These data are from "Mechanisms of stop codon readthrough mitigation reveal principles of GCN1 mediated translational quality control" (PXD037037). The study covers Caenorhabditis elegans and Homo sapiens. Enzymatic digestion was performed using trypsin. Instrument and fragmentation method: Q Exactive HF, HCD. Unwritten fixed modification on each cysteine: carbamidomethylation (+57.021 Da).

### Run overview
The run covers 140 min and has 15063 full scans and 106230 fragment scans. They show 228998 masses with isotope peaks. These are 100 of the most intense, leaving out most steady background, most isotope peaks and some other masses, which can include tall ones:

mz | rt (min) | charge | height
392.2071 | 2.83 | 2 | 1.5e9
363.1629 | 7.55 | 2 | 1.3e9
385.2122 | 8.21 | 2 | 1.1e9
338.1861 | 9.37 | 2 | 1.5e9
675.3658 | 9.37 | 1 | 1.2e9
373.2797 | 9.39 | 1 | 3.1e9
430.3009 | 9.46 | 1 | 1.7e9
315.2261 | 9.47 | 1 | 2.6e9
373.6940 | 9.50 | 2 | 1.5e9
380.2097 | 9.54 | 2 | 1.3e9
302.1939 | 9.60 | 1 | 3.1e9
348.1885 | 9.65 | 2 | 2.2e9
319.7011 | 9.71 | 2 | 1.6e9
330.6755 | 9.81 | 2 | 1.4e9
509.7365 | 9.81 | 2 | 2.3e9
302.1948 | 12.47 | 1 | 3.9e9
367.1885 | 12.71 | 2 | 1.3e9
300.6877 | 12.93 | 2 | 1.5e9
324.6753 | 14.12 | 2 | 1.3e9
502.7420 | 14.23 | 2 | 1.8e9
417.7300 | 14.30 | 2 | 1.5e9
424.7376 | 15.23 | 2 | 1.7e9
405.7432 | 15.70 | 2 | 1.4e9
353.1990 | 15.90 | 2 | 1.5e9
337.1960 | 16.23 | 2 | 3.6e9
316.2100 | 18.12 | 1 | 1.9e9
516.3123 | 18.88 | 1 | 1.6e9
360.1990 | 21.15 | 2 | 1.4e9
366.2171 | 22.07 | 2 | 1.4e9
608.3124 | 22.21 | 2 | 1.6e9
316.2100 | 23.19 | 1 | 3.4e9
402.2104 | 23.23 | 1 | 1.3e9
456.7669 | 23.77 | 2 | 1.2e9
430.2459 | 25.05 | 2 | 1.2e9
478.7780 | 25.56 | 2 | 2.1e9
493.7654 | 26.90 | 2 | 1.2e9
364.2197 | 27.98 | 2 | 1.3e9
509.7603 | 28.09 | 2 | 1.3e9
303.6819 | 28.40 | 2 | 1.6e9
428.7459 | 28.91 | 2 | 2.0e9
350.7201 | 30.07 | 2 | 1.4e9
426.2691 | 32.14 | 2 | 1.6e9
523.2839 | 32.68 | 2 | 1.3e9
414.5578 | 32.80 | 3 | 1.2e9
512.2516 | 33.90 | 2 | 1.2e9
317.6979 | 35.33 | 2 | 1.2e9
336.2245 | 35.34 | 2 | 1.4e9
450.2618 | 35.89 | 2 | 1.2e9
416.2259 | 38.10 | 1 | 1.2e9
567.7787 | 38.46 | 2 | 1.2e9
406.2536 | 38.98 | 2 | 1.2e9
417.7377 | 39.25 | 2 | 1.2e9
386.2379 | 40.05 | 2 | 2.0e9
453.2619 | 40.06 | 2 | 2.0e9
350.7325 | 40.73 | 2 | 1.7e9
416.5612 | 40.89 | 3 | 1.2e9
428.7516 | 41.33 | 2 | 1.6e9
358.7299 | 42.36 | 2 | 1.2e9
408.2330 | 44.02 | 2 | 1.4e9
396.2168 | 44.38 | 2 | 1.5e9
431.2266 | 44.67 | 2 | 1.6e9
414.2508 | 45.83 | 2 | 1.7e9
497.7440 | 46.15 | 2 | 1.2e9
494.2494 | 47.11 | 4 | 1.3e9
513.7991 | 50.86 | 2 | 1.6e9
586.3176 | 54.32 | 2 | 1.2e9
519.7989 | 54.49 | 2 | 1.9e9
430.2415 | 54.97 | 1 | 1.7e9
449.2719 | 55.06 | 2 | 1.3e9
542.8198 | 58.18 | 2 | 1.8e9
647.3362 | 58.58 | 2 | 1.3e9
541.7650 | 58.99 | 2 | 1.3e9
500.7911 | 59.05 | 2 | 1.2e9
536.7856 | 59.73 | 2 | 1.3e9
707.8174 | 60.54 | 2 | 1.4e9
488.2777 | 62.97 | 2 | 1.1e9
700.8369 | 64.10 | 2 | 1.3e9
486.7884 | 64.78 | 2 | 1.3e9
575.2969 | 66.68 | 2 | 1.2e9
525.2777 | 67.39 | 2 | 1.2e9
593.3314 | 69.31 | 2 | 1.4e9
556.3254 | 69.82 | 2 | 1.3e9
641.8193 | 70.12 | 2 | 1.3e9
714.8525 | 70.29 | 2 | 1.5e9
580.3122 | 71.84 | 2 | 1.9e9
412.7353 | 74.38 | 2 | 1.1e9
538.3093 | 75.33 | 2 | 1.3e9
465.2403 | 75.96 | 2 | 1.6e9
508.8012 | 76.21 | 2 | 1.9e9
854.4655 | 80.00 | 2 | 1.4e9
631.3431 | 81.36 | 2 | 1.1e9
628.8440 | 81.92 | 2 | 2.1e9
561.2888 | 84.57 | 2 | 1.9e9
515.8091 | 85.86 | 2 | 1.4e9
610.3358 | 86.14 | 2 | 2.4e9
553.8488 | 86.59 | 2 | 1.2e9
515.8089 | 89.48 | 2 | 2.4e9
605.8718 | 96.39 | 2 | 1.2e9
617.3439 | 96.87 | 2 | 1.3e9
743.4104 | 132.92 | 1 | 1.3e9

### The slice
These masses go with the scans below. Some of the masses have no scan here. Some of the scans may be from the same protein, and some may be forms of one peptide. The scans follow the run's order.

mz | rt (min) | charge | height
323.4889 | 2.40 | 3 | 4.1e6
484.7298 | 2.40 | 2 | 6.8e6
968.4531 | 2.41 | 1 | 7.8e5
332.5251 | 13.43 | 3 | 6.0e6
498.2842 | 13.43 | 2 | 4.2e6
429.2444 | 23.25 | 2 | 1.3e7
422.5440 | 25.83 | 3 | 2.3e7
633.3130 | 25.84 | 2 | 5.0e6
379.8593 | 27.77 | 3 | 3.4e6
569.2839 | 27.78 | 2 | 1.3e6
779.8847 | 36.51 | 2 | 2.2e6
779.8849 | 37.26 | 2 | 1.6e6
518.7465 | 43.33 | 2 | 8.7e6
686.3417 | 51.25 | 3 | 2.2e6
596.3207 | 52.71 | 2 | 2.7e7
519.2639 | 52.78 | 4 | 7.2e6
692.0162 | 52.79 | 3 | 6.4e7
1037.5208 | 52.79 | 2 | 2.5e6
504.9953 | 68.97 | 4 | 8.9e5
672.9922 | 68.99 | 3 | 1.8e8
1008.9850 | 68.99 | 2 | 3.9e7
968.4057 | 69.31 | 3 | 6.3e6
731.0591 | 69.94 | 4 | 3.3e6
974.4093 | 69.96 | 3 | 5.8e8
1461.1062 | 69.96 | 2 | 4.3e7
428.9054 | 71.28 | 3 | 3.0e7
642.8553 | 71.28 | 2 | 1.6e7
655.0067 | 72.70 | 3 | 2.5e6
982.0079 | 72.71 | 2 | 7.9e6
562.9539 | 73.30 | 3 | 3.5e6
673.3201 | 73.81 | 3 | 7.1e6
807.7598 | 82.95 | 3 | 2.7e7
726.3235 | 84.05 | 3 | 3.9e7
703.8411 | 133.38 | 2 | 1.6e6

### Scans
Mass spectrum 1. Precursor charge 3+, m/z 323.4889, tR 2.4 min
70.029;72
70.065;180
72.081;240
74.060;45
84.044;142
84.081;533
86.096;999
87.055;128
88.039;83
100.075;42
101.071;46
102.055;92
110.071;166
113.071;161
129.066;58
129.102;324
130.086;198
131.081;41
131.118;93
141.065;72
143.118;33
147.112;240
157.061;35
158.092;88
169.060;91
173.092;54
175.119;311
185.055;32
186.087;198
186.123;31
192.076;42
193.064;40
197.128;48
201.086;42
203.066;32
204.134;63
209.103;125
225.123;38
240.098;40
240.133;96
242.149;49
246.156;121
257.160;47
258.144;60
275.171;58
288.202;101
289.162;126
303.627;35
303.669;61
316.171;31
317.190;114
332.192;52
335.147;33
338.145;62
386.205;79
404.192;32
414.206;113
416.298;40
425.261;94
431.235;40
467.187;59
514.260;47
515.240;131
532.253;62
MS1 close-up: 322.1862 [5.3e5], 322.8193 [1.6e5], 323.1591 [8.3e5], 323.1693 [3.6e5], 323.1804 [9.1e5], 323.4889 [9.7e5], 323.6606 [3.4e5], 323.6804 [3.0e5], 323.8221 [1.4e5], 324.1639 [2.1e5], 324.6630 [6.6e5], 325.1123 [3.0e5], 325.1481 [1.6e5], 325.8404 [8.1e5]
Peptide: AHEEANAAR
Certainty: 99%
Alternative assignments: n/a
Peak labels:
84.044 → immonium E-H2O
87.055 → immonium N
102.055 → immonium E
110.071 → immonium H
158.092 → y1-NH3
175.119 → y1
209.103 → b2
246.156 → y2
317.190 → y3
338.145 → b3
414.206 → y4-NH3
431.235 → y4
467.187 → b4

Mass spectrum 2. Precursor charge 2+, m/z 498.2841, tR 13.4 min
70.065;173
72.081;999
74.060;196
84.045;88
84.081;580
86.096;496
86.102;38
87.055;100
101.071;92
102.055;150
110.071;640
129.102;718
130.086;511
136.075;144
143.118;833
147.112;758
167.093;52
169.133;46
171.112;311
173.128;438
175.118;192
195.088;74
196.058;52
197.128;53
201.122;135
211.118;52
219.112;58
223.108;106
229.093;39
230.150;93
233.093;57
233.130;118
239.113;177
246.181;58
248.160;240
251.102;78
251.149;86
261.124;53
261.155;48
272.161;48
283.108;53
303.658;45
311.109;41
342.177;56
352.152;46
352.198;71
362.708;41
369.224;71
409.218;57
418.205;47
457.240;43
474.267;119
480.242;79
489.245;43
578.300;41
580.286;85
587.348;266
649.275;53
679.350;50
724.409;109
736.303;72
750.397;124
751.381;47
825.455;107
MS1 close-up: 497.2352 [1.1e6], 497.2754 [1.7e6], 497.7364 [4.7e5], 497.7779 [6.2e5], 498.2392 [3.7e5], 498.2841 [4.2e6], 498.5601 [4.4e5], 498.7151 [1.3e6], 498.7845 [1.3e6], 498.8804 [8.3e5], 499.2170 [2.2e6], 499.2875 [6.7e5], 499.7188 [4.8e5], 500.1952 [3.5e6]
Peptide: AVTHLNNVK
Certainty: 99%
Alternative assignments: n/a
Peak labels:
72.081 → immonium V
74.060 → immonium T
84.081 → immonium K-NH3
86.096 → immonium L/I
87.055 → immonium N
110.071 → immonium H
129.102 → y1-H2O
130.086 → y1-NH3
143.118 → a2
147.112 → y1
171.112 → b2
173.128 → internal-VT-CO
201.122 → internal-VT
211.118 → internal-TH-CO
229.093 → internal-NN
239.113 → internal-TH
246.181 → y2
251.149 → internal-HL
272.161 → b3
342.177 → internal-LNN
352.198 → internal-THL
362.708 → y6++
409.218 → b4
457.240 → y4-NH3
474.267 → y4
587.348 → y5
724.409 → y6
825.455 → y7

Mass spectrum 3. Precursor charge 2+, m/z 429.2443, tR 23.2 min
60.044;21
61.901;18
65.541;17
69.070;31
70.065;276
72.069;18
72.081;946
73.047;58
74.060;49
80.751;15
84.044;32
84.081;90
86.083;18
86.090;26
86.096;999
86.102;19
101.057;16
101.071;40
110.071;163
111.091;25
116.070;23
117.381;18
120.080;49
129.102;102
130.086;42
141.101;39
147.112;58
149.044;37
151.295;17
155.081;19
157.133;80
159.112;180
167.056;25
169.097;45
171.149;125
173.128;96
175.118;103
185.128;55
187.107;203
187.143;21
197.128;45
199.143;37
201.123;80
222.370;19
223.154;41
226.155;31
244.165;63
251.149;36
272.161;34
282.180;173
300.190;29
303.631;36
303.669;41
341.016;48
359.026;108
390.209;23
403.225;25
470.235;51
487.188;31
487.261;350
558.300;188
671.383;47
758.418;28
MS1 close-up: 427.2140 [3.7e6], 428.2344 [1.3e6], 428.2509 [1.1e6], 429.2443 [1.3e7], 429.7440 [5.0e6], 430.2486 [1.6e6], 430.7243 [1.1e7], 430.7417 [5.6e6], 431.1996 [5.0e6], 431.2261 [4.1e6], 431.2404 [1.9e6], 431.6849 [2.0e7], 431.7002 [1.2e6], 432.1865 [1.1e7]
Peptide: VSIAPSQR
Certainty: 99%
Alternative assignments: n/a
Peak labels:
60.044 → immonium S
70.065 → immonium P
72.081 → immonium V
84.044 → immonium Q-NH3
86.096 → immonium L/I
101.071 → immonium Q
157.133 → internal-IA-CO
159.112 → a2
169.097 → b2-H2O
173.128 → internal-SI-CO
175.118 → y1
185.128 → internal-IA
187.107 → b2
201.123 → internal-SI
272.161 → internal-SIA
282.180 → b3-H2O
300.190 → b3
390.209 → y3
470.235 → y4-NH3
487.261 → y4
558.300 → y5
671.383 → y6
758.418 → y7

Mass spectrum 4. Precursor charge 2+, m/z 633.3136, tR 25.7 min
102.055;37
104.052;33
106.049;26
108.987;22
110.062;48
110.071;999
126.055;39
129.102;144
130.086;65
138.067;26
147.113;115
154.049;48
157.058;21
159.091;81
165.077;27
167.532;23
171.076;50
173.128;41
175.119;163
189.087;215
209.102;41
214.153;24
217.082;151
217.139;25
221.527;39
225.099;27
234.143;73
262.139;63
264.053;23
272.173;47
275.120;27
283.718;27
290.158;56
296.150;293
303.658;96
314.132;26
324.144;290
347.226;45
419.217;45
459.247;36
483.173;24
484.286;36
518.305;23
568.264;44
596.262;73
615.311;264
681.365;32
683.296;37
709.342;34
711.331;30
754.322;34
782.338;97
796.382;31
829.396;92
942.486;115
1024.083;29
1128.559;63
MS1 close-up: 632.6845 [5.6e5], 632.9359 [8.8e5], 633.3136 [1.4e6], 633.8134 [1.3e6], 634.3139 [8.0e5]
Peptide: HWIGCGAHLSK
Certainty: 99%
Alternative assignments: n/a
Peak labels:
110.071 → immonium H
129.102 → y1-H2O
130.086 → y1-NH3
147.113 → y1
159.091 → immonium W
209.102 → internal-AH
234.143 → y2
296.150 → a2
324.144 → b2
347.226 → y3
419.217 → b3-H2O
484.286 → y4
782.338 → b7
829.396 → y8
942.486 → y9
1128.559 → y10

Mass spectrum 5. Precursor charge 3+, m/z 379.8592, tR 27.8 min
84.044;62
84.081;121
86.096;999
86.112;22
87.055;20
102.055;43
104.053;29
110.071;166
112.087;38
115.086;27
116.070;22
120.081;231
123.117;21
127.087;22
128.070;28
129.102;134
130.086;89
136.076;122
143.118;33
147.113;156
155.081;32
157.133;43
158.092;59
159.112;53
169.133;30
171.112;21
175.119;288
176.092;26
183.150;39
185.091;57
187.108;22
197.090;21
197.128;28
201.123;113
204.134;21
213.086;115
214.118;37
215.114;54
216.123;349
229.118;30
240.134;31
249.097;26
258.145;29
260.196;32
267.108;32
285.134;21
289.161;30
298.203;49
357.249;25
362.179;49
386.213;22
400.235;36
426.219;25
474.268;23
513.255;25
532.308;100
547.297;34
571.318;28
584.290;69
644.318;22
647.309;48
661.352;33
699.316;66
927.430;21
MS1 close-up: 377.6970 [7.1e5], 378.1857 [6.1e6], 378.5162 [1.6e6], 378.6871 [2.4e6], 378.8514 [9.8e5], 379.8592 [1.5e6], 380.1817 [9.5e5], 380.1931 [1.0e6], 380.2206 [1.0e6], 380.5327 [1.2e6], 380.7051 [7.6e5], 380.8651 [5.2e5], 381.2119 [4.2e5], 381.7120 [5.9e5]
Peptide: IPDIDASHNR
Certainty: 99%
Alternative assignments: n/a
Peak labels:
86.096 → immonium L/I
87.055 → immonium N
110.071 → immonium H
112.087 → immonium R-NH3
158.092 → y1-NH3
175.119 → y1
183.150 → a2
289.161 → y2
426.219 → y3
513.255 → y4
584.290 → y5
699.316 → y6
927.430 → y8

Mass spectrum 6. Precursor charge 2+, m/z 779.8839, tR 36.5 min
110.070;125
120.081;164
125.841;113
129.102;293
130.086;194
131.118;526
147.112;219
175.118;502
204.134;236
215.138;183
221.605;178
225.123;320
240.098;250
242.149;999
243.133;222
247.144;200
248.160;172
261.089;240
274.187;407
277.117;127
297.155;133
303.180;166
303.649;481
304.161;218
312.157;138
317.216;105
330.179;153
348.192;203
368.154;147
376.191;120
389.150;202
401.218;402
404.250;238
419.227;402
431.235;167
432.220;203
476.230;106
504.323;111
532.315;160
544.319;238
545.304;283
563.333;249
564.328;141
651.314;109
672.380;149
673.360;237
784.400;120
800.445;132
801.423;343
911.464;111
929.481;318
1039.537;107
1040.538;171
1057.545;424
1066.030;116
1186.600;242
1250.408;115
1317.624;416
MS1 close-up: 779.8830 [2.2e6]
Peptide: LQMEQQQQLQQ(deam)R
Certainty: 45%
Alternative assignments: LQMEQQQQLQ(deam)QR, 25%; LQMEQQQQ(deam)LQQR, 15%; LQMEQQQ(deam)QLQQR, 10%
Peak labels (top candidate):
175.118 → y1
225.123 → b2-NH3
242.149 → b2
304.161 → y2
389.150 → internal-QME
401.218 → y6++
432.220 → y3
545.304 → y4
673.360 → y5
784.400 → y6-NH3
801.423 → y6
929.481 → y7
1057.545 → y8
1186.600 → y9
1317.624 → y10

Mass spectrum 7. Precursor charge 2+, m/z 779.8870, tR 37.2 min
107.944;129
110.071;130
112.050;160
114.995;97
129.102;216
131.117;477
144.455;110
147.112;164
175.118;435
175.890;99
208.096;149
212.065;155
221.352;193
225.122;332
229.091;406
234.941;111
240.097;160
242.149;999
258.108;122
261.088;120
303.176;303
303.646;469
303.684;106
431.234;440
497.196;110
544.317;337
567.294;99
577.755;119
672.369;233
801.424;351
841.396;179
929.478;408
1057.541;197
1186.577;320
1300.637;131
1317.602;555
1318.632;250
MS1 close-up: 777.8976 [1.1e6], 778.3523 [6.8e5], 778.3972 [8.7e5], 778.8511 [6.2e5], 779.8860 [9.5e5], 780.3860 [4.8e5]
Peptide: LQMEQQQ(deam)QLQQR
Certainty: 90%
Alternative assignments: LQMEQQQQ(deam)LQQR, 5%
Peak labels (top candidate):
175.118 → y1
225.122 → b2-NH3
240.097 → internal-EQ-H2O
242.149 → b2
258.108 → internal-EQ
261.088 → internal-ME
303.176 → y2
431.234 → y3
544.317 → y4
672.369 → y5
801.424 → y6
929.478 → y7
1057.541 → y8
1186.577 → y9
1317.602 → y10

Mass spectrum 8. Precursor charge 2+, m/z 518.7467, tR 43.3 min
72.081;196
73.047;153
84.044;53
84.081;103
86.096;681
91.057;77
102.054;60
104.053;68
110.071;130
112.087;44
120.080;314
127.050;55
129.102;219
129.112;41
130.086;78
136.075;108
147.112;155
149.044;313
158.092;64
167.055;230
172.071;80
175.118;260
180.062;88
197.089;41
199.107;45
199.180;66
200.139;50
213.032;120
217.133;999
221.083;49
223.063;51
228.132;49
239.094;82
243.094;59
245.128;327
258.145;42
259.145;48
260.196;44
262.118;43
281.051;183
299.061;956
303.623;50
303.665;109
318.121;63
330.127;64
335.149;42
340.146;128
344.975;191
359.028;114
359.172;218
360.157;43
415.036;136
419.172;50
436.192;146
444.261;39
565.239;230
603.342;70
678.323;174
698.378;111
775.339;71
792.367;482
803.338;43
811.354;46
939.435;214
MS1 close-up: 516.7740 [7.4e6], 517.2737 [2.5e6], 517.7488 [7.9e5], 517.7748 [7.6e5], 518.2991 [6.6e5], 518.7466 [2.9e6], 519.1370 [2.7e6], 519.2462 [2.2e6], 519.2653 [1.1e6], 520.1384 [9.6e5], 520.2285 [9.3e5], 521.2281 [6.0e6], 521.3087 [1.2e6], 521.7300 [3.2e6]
Peptide: PFNLETCR
Certainty: 99%
Alternative assignments: n/a
Peak labels:
84.044 → immonium E-H2O
86.096 → immonium L/I
102.054 → immonium E
112.087 → immonium R-NH3
120.080 → immonium F
129.112 → immonium R
158.092 → y1-NH3
175.118 → y1
200.139 → internal-NL-CO
217.133 → a2
228.132 → internal-NL
245.128 → b2
262.118 → internal-FN
318.121 → y2-NH3
335.149 → y2
359.172 → b3
419.172 → y3-NH3
436.192 → y3
565.239 → y4
678.323 → y5
775.339 → y6-NH3
792.367 → y6
939.435 → y7

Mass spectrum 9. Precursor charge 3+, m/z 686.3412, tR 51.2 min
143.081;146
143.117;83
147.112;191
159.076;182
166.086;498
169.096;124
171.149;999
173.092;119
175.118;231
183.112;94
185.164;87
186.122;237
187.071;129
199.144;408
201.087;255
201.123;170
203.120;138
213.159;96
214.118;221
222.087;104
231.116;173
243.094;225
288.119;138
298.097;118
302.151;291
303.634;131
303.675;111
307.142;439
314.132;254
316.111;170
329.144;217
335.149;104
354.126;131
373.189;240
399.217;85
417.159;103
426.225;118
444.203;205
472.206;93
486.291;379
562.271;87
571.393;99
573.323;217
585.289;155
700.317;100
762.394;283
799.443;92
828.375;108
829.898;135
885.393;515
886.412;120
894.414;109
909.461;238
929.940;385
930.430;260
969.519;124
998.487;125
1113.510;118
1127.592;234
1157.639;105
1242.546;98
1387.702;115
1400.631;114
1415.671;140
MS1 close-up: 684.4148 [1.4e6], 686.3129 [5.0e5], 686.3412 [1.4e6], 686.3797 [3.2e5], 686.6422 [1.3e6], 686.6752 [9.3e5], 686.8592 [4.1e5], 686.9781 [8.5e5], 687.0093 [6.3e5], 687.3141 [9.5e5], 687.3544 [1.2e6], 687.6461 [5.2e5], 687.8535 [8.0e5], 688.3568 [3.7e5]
Peptide: VVAEYLN(-nh3)GAVREESIHCK
Certainty: 35%
Alternative assignments: n/a
Peak labels:
147.112 → y1
171.149 → a2
199.144 → b2
307.142 → y2
399.217 → b4
444.203 → y3
829.898 → y14++
894.414 → y15++
929.940 → y16++

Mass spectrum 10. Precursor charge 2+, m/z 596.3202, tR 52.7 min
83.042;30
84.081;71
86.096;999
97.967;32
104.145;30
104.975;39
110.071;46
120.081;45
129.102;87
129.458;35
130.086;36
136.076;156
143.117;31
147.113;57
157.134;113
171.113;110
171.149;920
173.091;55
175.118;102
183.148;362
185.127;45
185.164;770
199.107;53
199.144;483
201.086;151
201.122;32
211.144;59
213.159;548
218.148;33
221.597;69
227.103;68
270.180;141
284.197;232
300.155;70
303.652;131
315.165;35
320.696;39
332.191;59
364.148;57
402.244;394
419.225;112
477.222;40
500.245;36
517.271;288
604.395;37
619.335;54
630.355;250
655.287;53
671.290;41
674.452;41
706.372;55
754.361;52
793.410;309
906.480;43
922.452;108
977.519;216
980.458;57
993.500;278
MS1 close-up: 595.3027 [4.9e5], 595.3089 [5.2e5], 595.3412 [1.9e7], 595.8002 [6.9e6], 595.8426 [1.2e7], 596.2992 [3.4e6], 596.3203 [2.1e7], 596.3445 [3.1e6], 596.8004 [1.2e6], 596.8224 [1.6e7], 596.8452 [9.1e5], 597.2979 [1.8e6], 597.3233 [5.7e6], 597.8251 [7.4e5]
Peptide: VVAEYLN(deam)GAVR
Certainty: 99%
Alternative assignments: n/a
Peak labels:
86.096 → immonium L/I
136.076 → immonium Y
143.117 → internal-VA-CO
171.113 → internal-VA
171.149 → a2
173.091 → internal-AE-CO
175.118 → y1
199.144 → b2
201.086 → internal-AE
270.180 → b3
300.155 → internal-VAE
364.148 → internal-AEY
402.244 → y4
500.245 → y5-NH3
517.271 → y5
630.355 → y6
793.410 → y7
922.452 → y8
993.500 → y9

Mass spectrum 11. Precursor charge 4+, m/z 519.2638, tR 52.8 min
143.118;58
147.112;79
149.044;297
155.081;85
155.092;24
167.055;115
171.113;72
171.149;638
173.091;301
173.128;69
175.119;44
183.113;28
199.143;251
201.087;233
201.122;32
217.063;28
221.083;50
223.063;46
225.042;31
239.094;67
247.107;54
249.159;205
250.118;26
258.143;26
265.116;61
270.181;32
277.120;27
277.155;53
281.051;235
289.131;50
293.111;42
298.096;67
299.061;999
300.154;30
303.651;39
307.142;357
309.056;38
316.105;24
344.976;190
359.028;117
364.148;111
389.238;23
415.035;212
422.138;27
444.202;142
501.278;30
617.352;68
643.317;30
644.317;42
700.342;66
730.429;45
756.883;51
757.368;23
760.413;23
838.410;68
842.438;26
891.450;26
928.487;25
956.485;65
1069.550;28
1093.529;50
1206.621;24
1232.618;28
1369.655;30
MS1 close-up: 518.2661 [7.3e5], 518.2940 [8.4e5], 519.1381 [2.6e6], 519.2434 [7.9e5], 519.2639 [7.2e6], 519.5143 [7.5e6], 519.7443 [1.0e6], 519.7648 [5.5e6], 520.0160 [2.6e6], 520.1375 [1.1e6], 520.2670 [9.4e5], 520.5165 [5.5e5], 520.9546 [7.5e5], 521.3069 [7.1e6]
Peptide: VVAEYLNGAVREESIHCK
Certainty: 99%
Alternative assignments: n/a
Peak labels:
147.112 → y1
171.149 → a2
199.143 → b2
270.181 → b3
289.131 → y2-H2O
300.154 → internal-VAE
307.142 → y2
364.148 → internal-AEY
444.202 → y3
643.317 → y11++
644.317 → y5
700.342 → y12++
756.883 → y13++
838.410 → y14++

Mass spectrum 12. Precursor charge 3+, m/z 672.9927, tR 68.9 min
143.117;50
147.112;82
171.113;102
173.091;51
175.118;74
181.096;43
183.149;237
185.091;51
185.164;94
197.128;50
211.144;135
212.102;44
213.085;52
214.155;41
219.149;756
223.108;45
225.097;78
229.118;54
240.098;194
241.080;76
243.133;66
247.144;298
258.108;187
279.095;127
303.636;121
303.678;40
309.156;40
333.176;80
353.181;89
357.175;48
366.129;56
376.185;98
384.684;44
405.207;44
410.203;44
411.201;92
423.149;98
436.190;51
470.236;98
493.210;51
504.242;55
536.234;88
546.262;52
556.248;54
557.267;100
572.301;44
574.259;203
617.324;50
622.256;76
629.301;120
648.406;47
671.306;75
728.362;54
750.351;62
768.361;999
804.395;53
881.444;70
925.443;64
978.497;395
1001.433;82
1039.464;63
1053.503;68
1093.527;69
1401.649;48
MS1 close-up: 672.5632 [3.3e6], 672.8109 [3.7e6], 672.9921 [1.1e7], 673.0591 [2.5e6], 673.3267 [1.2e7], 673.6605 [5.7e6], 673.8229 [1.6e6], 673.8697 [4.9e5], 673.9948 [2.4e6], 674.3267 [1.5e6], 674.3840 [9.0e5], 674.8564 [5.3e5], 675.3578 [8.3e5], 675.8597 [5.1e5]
Peptide: FVEQLGSYDPLPNSHGEK
Certainty: 99%
Alternative assignments: n/a
Peak labels:
143.117 → internal-LG-CO
147.112 → y1
171.113 → internal-LG
183.149 → internal-PL-CO
185.091 → internal-DP-CO
211.144 → internal-PL
212.102 → internal-PN
213.085 → internal-DP
219.149 → a2
225.097 → internal-SH
229.118 → internal-VE
240.098 → internal-EQ-H2O
247.144 → b2
258.108 → internal-EQ
279.095 → internal-YD
333.176 → y3
357.175 → internal-VEQ
366.129 → internal-SYD
376.185 → b3
384.684 → y7++
423.149 → internal-GSYD
436.190 → internal-PNSH
470.236 → y4
493.210 → internal-PNSHG
504.242 → b4
557.267 → y5
617.324 → b5
622.256 → internal-PNSHGE
671.306 → y6
750.351 → y7-H2O
768.361 → y7
881.444 → y8
978.497 → y9
1039.464 → b9
1093.527 → y10

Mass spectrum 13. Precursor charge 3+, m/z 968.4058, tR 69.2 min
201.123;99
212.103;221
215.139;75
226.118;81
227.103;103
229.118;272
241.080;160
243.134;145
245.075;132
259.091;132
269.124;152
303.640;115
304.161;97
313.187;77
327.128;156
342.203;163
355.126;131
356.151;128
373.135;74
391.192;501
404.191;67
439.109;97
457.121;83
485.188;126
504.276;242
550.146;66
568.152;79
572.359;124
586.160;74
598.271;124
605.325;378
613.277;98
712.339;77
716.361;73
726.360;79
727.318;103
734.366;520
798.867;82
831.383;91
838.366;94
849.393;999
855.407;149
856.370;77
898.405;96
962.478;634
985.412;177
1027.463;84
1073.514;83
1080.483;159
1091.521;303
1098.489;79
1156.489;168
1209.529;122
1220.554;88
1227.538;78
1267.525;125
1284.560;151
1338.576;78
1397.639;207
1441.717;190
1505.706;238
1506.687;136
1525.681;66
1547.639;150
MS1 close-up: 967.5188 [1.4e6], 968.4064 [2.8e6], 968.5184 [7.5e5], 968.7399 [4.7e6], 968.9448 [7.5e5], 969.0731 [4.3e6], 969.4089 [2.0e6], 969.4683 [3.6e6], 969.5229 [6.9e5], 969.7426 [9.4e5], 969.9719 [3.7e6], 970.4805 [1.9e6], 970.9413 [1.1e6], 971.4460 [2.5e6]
Peptide: unassigned

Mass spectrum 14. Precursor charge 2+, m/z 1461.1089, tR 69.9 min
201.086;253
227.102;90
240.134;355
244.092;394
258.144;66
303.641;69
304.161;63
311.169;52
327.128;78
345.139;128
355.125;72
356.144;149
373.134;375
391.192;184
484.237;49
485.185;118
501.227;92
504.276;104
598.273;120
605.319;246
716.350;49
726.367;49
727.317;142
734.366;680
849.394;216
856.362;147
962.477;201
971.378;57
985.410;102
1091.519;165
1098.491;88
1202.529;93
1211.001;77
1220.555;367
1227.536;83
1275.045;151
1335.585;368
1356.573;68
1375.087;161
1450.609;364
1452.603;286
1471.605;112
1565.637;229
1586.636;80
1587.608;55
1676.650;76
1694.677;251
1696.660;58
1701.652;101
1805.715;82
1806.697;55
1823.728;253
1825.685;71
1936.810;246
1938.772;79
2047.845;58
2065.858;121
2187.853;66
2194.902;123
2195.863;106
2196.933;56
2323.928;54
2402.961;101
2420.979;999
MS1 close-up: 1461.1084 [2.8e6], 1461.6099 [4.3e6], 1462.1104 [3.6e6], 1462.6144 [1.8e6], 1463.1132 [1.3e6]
Peptide: GDAEKPEEELEEDDDEELDETLSER
Certainty: 99%
Alternative assignments: n/a
Peak labels:
201.086 → internal-AE
227.102 → internal-PE
240.134 → internal-EK-H2O
244.092 → b3
258.144 → internal-EK
304.161 → y2
345.139 → a4
355.125 → b4-H2O
356.144 → internal-PEE
373.134 → b4
391.192 → y3
484.237 → internal-EKPE
485.185 → internal-PEEE
501.227 → b5
504.276 → y4
598.273 → b6
605.319 → y5
716.350 → y6-H2O
727.317 → b7
734.366 → y6
849.394 → y7
856.362 → b8
962.477 → y8
971.378 → b17-H2O++
985.410 → b9
1091.519 → y9
1098.491 → b10
1211.001 → y20++
1220.555 → y10
1227.536 → b11
1275.045 → y21++
1335.585 → y11
1356.573 → b12
1375.087 → y23++
1450.609 → y12
1452.603 → parent-NH3++
1471.605 → b13
1565.637 → y13
1586.636 → b14
1676.650 → y14-H2O
1694.677 → y14
1701.652 → b15
1805.715 → y15-H2O
1806.697 → y15-NH3
1823.728 → y15
1936.810 → y16
2047.845 → y17-H2O
2065.858 → y17
2187.853 → b19
2194.902 → y18
2323.928 → y19
2402.961 → y20-H2O
2420.979 → y20

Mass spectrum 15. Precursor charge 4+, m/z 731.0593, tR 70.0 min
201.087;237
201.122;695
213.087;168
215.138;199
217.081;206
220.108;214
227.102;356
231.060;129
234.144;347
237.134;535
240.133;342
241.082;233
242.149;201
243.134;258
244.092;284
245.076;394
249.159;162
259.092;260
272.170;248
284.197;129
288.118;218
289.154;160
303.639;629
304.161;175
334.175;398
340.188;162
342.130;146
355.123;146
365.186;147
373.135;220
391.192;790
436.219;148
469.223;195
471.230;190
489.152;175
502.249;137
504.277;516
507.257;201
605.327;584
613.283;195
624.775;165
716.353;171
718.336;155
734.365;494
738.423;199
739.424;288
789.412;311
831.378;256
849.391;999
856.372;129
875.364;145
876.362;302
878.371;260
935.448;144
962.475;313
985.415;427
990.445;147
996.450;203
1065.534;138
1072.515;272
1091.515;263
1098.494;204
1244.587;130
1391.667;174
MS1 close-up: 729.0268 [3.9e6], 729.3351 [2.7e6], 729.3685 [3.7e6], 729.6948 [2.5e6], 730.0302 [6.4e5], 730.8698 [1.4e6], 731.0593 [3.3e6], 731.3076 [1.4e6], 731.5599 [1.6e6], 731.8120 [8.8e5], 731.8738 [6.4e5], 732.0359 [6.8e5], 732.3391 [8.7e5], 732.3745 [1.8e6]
Same neutral mass as scan 14, at another charge and at about the same time. Shared peaks include that scan's y2, y3, y4, y5, y6, y7, y8 and y9.
Peptide: GDAEKPEEELEEDDDEELDETLSER
Certainty: 99%
Alternative assignments: n/a
Peak labels:
244.092 → b3
304.161 → y2
355.123 → b4-H2O
373.135 → b4
391.192 → y3
504.277 → y4
605.327 → y5
716.353 → y6-H2O
734.365 → y6
831.378 → y7-H2O
849.391 → y7
856.372 → b8
962.475 → y8
985.415 → b9
1091.515 → y9
1098.494 → b10

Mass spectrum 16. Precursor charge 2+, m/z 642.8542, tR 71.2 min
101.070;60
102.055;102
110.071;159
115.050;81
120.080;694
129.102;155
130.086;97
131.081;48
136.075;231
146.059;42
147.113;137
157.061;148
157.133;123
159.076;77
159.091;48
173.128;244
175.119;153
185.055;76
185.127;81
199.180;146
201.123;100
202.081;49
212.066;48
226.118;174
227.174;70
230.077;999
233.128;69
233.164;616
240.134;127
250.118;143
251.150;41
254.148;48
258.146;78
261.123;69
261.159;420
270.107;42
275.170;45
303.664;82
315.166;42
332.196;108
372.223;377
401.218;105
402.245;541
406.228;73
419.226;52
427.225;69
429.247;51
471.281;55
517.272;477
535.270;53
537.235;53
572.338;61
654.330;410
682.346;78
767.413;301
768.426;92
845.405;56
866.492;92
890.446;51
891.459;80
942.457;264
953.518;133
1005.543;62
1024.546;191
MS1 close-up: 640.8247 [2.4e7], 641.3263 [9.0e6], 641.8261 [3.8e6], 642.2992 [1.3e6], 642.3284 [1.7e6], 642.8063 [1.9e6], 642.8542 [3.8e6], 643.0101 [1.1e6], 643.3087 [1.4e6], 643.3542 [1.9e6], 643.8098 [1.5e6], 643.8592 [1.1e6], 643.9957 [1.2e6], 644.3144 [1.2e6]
Peptide: FLASVLHN(deam)GLGR
Certainty: 99%
Alternative assignments: n/a
Peak labels:
110.071 → immonium H
120.080 → immonium F
131.081 → internal-AS-CO
157.133 → internal-LA-CO
159.076 → internal-AS
175.119 → y1
185.127 → internal-LA
233.164 → a2
240.134 → internal-ASV-H2O
251.150 → internal-LH
258.146 → internal-ASV
261.159 → b2
332.196 → b3
401.218 → b4-H2O
402.245 → y4
419.226 → b4
517.272 → y5
654.330 → y6
767.413 → y7
953.518 → y9
1024.546 → y10

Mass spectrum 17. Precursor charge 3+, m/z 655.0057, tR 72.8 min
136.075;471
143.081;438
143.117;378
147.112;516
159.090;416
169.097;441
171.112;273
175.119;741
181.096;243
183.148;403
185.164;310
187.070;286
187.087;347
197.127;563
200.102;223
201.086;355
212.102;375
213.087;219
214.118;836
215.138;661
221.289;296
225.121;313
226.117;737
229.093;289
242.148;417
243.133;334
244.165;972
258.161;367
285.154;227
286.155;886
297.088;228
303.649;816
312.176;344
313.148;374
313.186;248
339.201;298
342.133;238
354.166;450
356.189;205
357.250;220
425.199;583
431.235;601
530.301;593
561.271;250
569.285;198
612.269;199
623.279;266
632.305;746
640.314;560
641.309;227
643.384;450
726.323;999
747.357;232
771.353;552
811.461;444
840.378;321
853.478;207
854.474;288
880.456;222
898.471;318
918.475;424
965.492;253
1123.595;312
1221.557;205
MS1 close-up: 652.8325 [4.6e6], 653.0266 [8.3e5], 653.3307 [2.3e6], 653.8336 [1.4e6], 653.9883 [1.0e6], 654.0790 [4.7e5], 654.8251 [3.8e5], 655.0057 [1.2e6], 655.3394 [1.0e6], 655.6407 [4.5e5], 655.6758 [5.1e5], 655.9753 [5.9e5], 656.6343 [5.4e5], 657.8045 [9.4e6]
Peptide: AAAVAAAGAGEPQSPDELLPK
Certainty: 90%
Alternative assignments: n/a
Peak labels:
143.081 → b2
147.112 → y1
214.118 → b3
244.165 → y2
313.186 → b4
357.250 → y3
811.461 → y7
1123.595 → y10

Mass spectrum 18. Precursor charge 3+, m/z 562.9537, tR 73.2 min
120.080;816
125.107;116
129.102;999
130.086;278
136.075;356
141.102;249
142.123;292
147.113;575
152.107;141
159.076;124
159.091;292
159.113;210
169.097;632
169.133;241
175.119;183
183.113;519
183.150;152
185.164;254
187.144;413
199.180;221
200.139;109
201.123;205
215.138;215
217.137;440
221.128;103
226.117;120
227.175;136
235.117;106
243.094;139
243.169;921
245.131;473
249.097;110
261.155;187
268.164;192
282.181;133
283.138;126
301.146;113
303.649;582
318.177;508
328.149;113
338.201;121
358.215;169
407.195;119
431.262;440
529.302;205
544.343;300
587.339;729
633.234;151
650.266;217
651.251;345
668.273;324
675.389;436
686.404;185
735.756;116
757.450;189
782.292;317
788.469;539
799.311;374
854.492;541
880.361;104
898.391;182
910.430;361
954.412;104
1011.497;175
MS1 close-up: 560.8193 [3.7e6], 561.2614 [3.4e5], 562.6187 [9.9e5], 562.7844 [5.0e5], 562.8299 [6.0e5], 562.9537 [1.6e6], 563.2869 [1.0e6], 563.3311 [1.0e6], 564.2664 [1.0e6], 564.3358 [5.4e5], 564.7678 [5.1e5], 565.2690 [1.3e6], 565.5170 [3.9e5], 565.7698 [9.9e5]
Peptide: QHSNSNMVIMLIGNK picked at isotope +1
Certainty: 90%
Alternative assignments: n/a
Peak labels:
129.102 → y1-H2O
130.086 → y1-NH3
147.113 → y1
249.097 → b2-NH3
261.155 → y2
301.146 → y3-NH3
318.177 → y3
338.201 → y6++
358.215 → internal-IML
431.262 → y4
544.343 → y5
650.266 → b6-H2O
651.251 → b6-NH3
668.273 → b6
675.389 → y6
782.292 → b7-NH3
788.469 → y7
799.311 → b7
880.361 → b8-H2O
898.391 → b8

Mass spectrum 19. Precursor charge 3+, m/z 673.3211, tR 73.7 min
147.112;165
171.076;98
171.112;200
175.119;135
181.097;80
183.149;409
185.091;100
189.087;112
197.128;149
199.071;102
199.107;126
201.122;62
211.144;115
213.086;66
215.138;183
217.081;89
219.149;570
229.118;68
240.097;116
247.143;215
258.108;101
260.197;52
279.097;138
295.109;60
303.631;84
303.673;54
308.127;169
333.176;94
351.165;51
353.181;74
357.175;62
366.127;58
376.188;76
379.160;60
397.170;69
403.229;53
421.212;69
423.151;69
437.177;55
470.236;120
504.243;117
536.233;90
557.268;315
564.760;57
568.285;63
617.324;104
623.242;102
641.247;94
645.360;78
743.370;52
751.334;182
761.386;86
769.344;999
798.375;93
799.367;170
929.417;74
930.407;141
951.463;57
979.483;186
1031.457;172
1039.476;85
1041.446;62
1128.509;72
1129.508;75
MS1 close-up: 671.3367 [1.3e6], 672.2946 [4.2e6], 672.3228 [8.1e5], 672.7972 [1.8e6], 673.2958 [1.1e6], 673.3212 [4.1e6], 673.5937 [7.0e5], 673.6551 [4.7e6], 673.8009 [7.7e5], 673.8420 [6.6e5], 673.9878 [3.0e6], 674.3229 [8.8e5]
Against scan 12, this peptide measures about 0.99 Da heavier. Shared peaks include that scan's b3, b4, b5, b9, y1, y3, y4 and y5. Moved by the same mass: scan 12's y7 to 769.344, y9 to 979.483.
Peptide: FVEQLGSYDPLPN(deam)SHGEK
Certainty: 98%
Alternative assignments: n/a
Peak labels:
147.112 → y1
171.112 → internal-LG
183.149 → internal-PL-CO
185.091 → internal-DP-CO
201.122 → internal-VE-CO
211.144 → internal-PL
213.086 → internal-DP
219.149 → a2
229.118 → internal-VE
240.097 → internal-EQ-H2O
247.143 → b2
258.108 → internal-EQ
279.097 → internal-YD
333.176 → y3
357.175 → internal-VEQ
366.127 → internal-SYD
376.188 → b3
423.151 → internal-GSYD
437.177 → internal-PN(deam)SH
470.236 → y4
504.243 → b4
557.268 → y5
617.324 → b5
623.242 → internal-PN(deam)SHGE
743.370 → b7-H2O
751.334 → y7-H2O
761.386 → b7
769.344 → y7
979.483 → y9
1039.476 → b9

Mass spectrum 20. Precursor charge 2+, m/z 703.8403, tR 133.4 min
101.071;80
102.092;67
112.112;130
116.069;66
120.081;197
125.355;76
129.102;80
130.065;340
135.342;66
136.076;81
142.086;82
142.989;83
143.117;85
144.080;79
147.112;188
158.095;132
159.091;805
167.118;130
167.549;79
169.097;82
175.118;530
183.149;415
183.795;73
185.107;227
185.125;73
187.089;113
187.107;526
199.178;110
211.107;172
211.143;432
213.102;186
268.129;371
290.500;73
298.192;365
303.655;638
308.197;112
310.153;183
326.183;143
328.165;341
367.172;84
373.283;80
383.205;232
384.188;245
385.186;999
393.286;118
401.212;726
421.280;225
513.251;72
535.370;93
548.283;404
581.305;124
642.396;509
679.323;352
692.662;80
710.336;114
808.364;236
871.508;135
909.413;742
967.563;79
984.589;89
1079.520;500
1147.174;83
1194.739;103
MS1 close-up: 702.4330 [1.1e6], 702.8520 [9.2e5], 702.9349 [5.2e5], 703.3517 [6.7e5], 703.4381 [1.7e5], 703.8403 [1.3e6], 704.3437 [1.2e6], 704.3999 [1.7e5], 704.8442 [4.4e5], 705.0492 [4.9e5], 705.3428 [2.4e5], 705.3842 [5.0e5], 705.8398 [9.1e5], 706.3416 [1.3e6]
Peptide: (fo)-LWGLTEMFPER
Certainty: 85%
Alternative assignments: n/a
Peak labels:
120.081 → immonium F
142.086 → b1
158.095 → y1-NH3
159.091 → immonium W
175.118 → y1
310.153 → b2-H2O
328.165 → b2
367.172 → b3-H2O
383.205 → y3-H2O
384.188 → y3-NH3
385.186 → b3
401.212 → y3
548.283 → y4
581.305 → b5-H2O
679.323 → y5
808.364 → y6
909.413 → y7
1079.520 → y9

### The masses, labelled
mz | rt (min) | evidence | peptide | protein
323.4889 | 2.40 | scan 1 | AHEEANAAR | PRPF3
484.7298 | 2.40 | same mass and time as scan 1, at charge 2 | AHEEANAAR | PRPF3
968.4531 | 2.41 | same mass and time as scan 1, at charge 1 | AHEEANAAR | PRPF3
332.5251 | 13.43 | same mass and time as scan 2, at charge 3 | AVTHLNNVK | HNRNPLL
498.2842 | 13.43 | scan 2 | AVTHLNNVK | HNRNPLL
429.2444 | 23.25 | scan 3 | VSIAPSQR | PRPF3
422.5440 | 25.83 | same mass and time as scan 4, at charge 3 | HWIGCGAHLSK | MRPS16
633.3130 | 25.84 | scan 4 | HWIGCGAHLSK | MRPS16
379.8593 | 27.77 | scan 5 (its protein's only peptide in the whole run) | IPDIDASHNR | EAF2 (rests on one peptide)
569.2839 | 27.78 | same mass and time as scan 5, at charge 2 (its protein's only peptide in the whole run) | IPDIDASHNR | EAF2 (rests on one peptide)
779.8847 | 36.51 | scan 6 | LQMEQQQQLQQ(deam)R (site uncertain) | TOMM22
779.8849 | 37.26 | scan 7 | LQMEQQQ(deam)QLQQR (site uncertain) | TOMM22
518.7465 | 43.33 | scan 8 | PFNLETCR | SRI
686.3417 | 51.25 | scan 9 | VVAEYLN(-nh3)GAVREESIHCK (only a guess) | MRPL43, if the peptide is right
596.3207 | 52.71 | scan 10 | VVAEYLN(deam)GAVR | MRPL43
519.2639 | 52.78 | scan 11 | VVAEYLNGAVREESIHCK | MRPL43
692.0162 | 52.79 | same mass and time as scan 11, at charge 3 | VVAEYLNGAVREESIHCK | MRPL43
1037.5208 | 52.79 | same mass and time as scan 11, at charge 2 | VVAEYLNGAVREESIHCK | MRPL43
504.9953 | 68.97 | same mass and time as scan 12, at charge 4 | FVEQLGSYDPLPNSHGEK | MRPS16
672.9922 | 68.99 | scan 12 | FVEQLGSYDPLPNSHGEK | MRPS16
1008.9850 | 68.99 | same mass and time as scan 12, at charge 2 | FVEQLGSYDPLPNSHGEK | MRPS16
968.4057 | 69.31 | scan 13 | unknown | -
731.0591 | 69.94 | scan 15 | GDAEKPEEELEEDDDEELDETLSER | TOMM22
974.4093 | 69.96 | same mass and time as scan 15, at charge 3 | GDAEKPEEELEEDDDEELDETLSER | TOMM22
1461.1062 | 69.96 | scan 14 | GDAEKPEEELEEDDDEELDETLSER | TOMM22
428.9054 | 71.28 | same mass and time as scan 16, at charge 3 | FLASVLHN(deam)GLGR | MRPL43
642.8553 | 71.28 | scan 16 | FLASVLHN(deam)GLGR | MRPL43
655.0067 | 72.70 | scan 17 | AAAVAAAGAGEPQSPDELLPK | TOMM22
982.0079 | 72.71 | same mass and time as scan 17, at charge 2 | AAAVAAAGAGEPQSPDELLPK | TOMM22
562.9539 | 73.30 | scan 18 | QHSNSNMVIMLIGNK picked at isotope +1 | RAB2A
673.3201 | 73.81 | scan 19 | FVEQLGSYDPLPN(deam)SHGEK | MRPS16
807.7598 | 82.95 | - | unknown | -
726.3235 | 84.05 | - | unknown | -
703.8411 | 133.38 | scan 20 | (fo)-LWGLTEMFPER | TOMM22

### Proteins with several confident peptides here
- Scans 1 and 3: 2 peptides of U4/U6 small nuclear ribonucleoprotein Prp3 (PRPF3, O43395, Homo sapiens). These scans cover residues 315-322 and 510-518 of its 683 residues.
- Scans 4, 12 and 19: 2 peptides of Small ribosomal subunit protein bS16m (MRPS16, Q9Y3D3, Homo sapiens). These scans cover residues 47-64 and 75-85 of its 137 residues.
- Scans 6, 7, 14, 15, 17 and 20: 4 peptides of Mitochondrial import receptor subunit TOM22 homolog (TOMM22, Q9NS69, Homo sapiens). These scans cover residues 2-58 and 106-117 of its 142 residues.
- Scans 10, 11 and 16: 3 peptides of Large ribosomal subunit protein mL43 (MRPL43, Q8N983, Homo sapiens). These scans cover residues 10-21 and 75-92 of its 215 residues. Scan 9 may belong here too.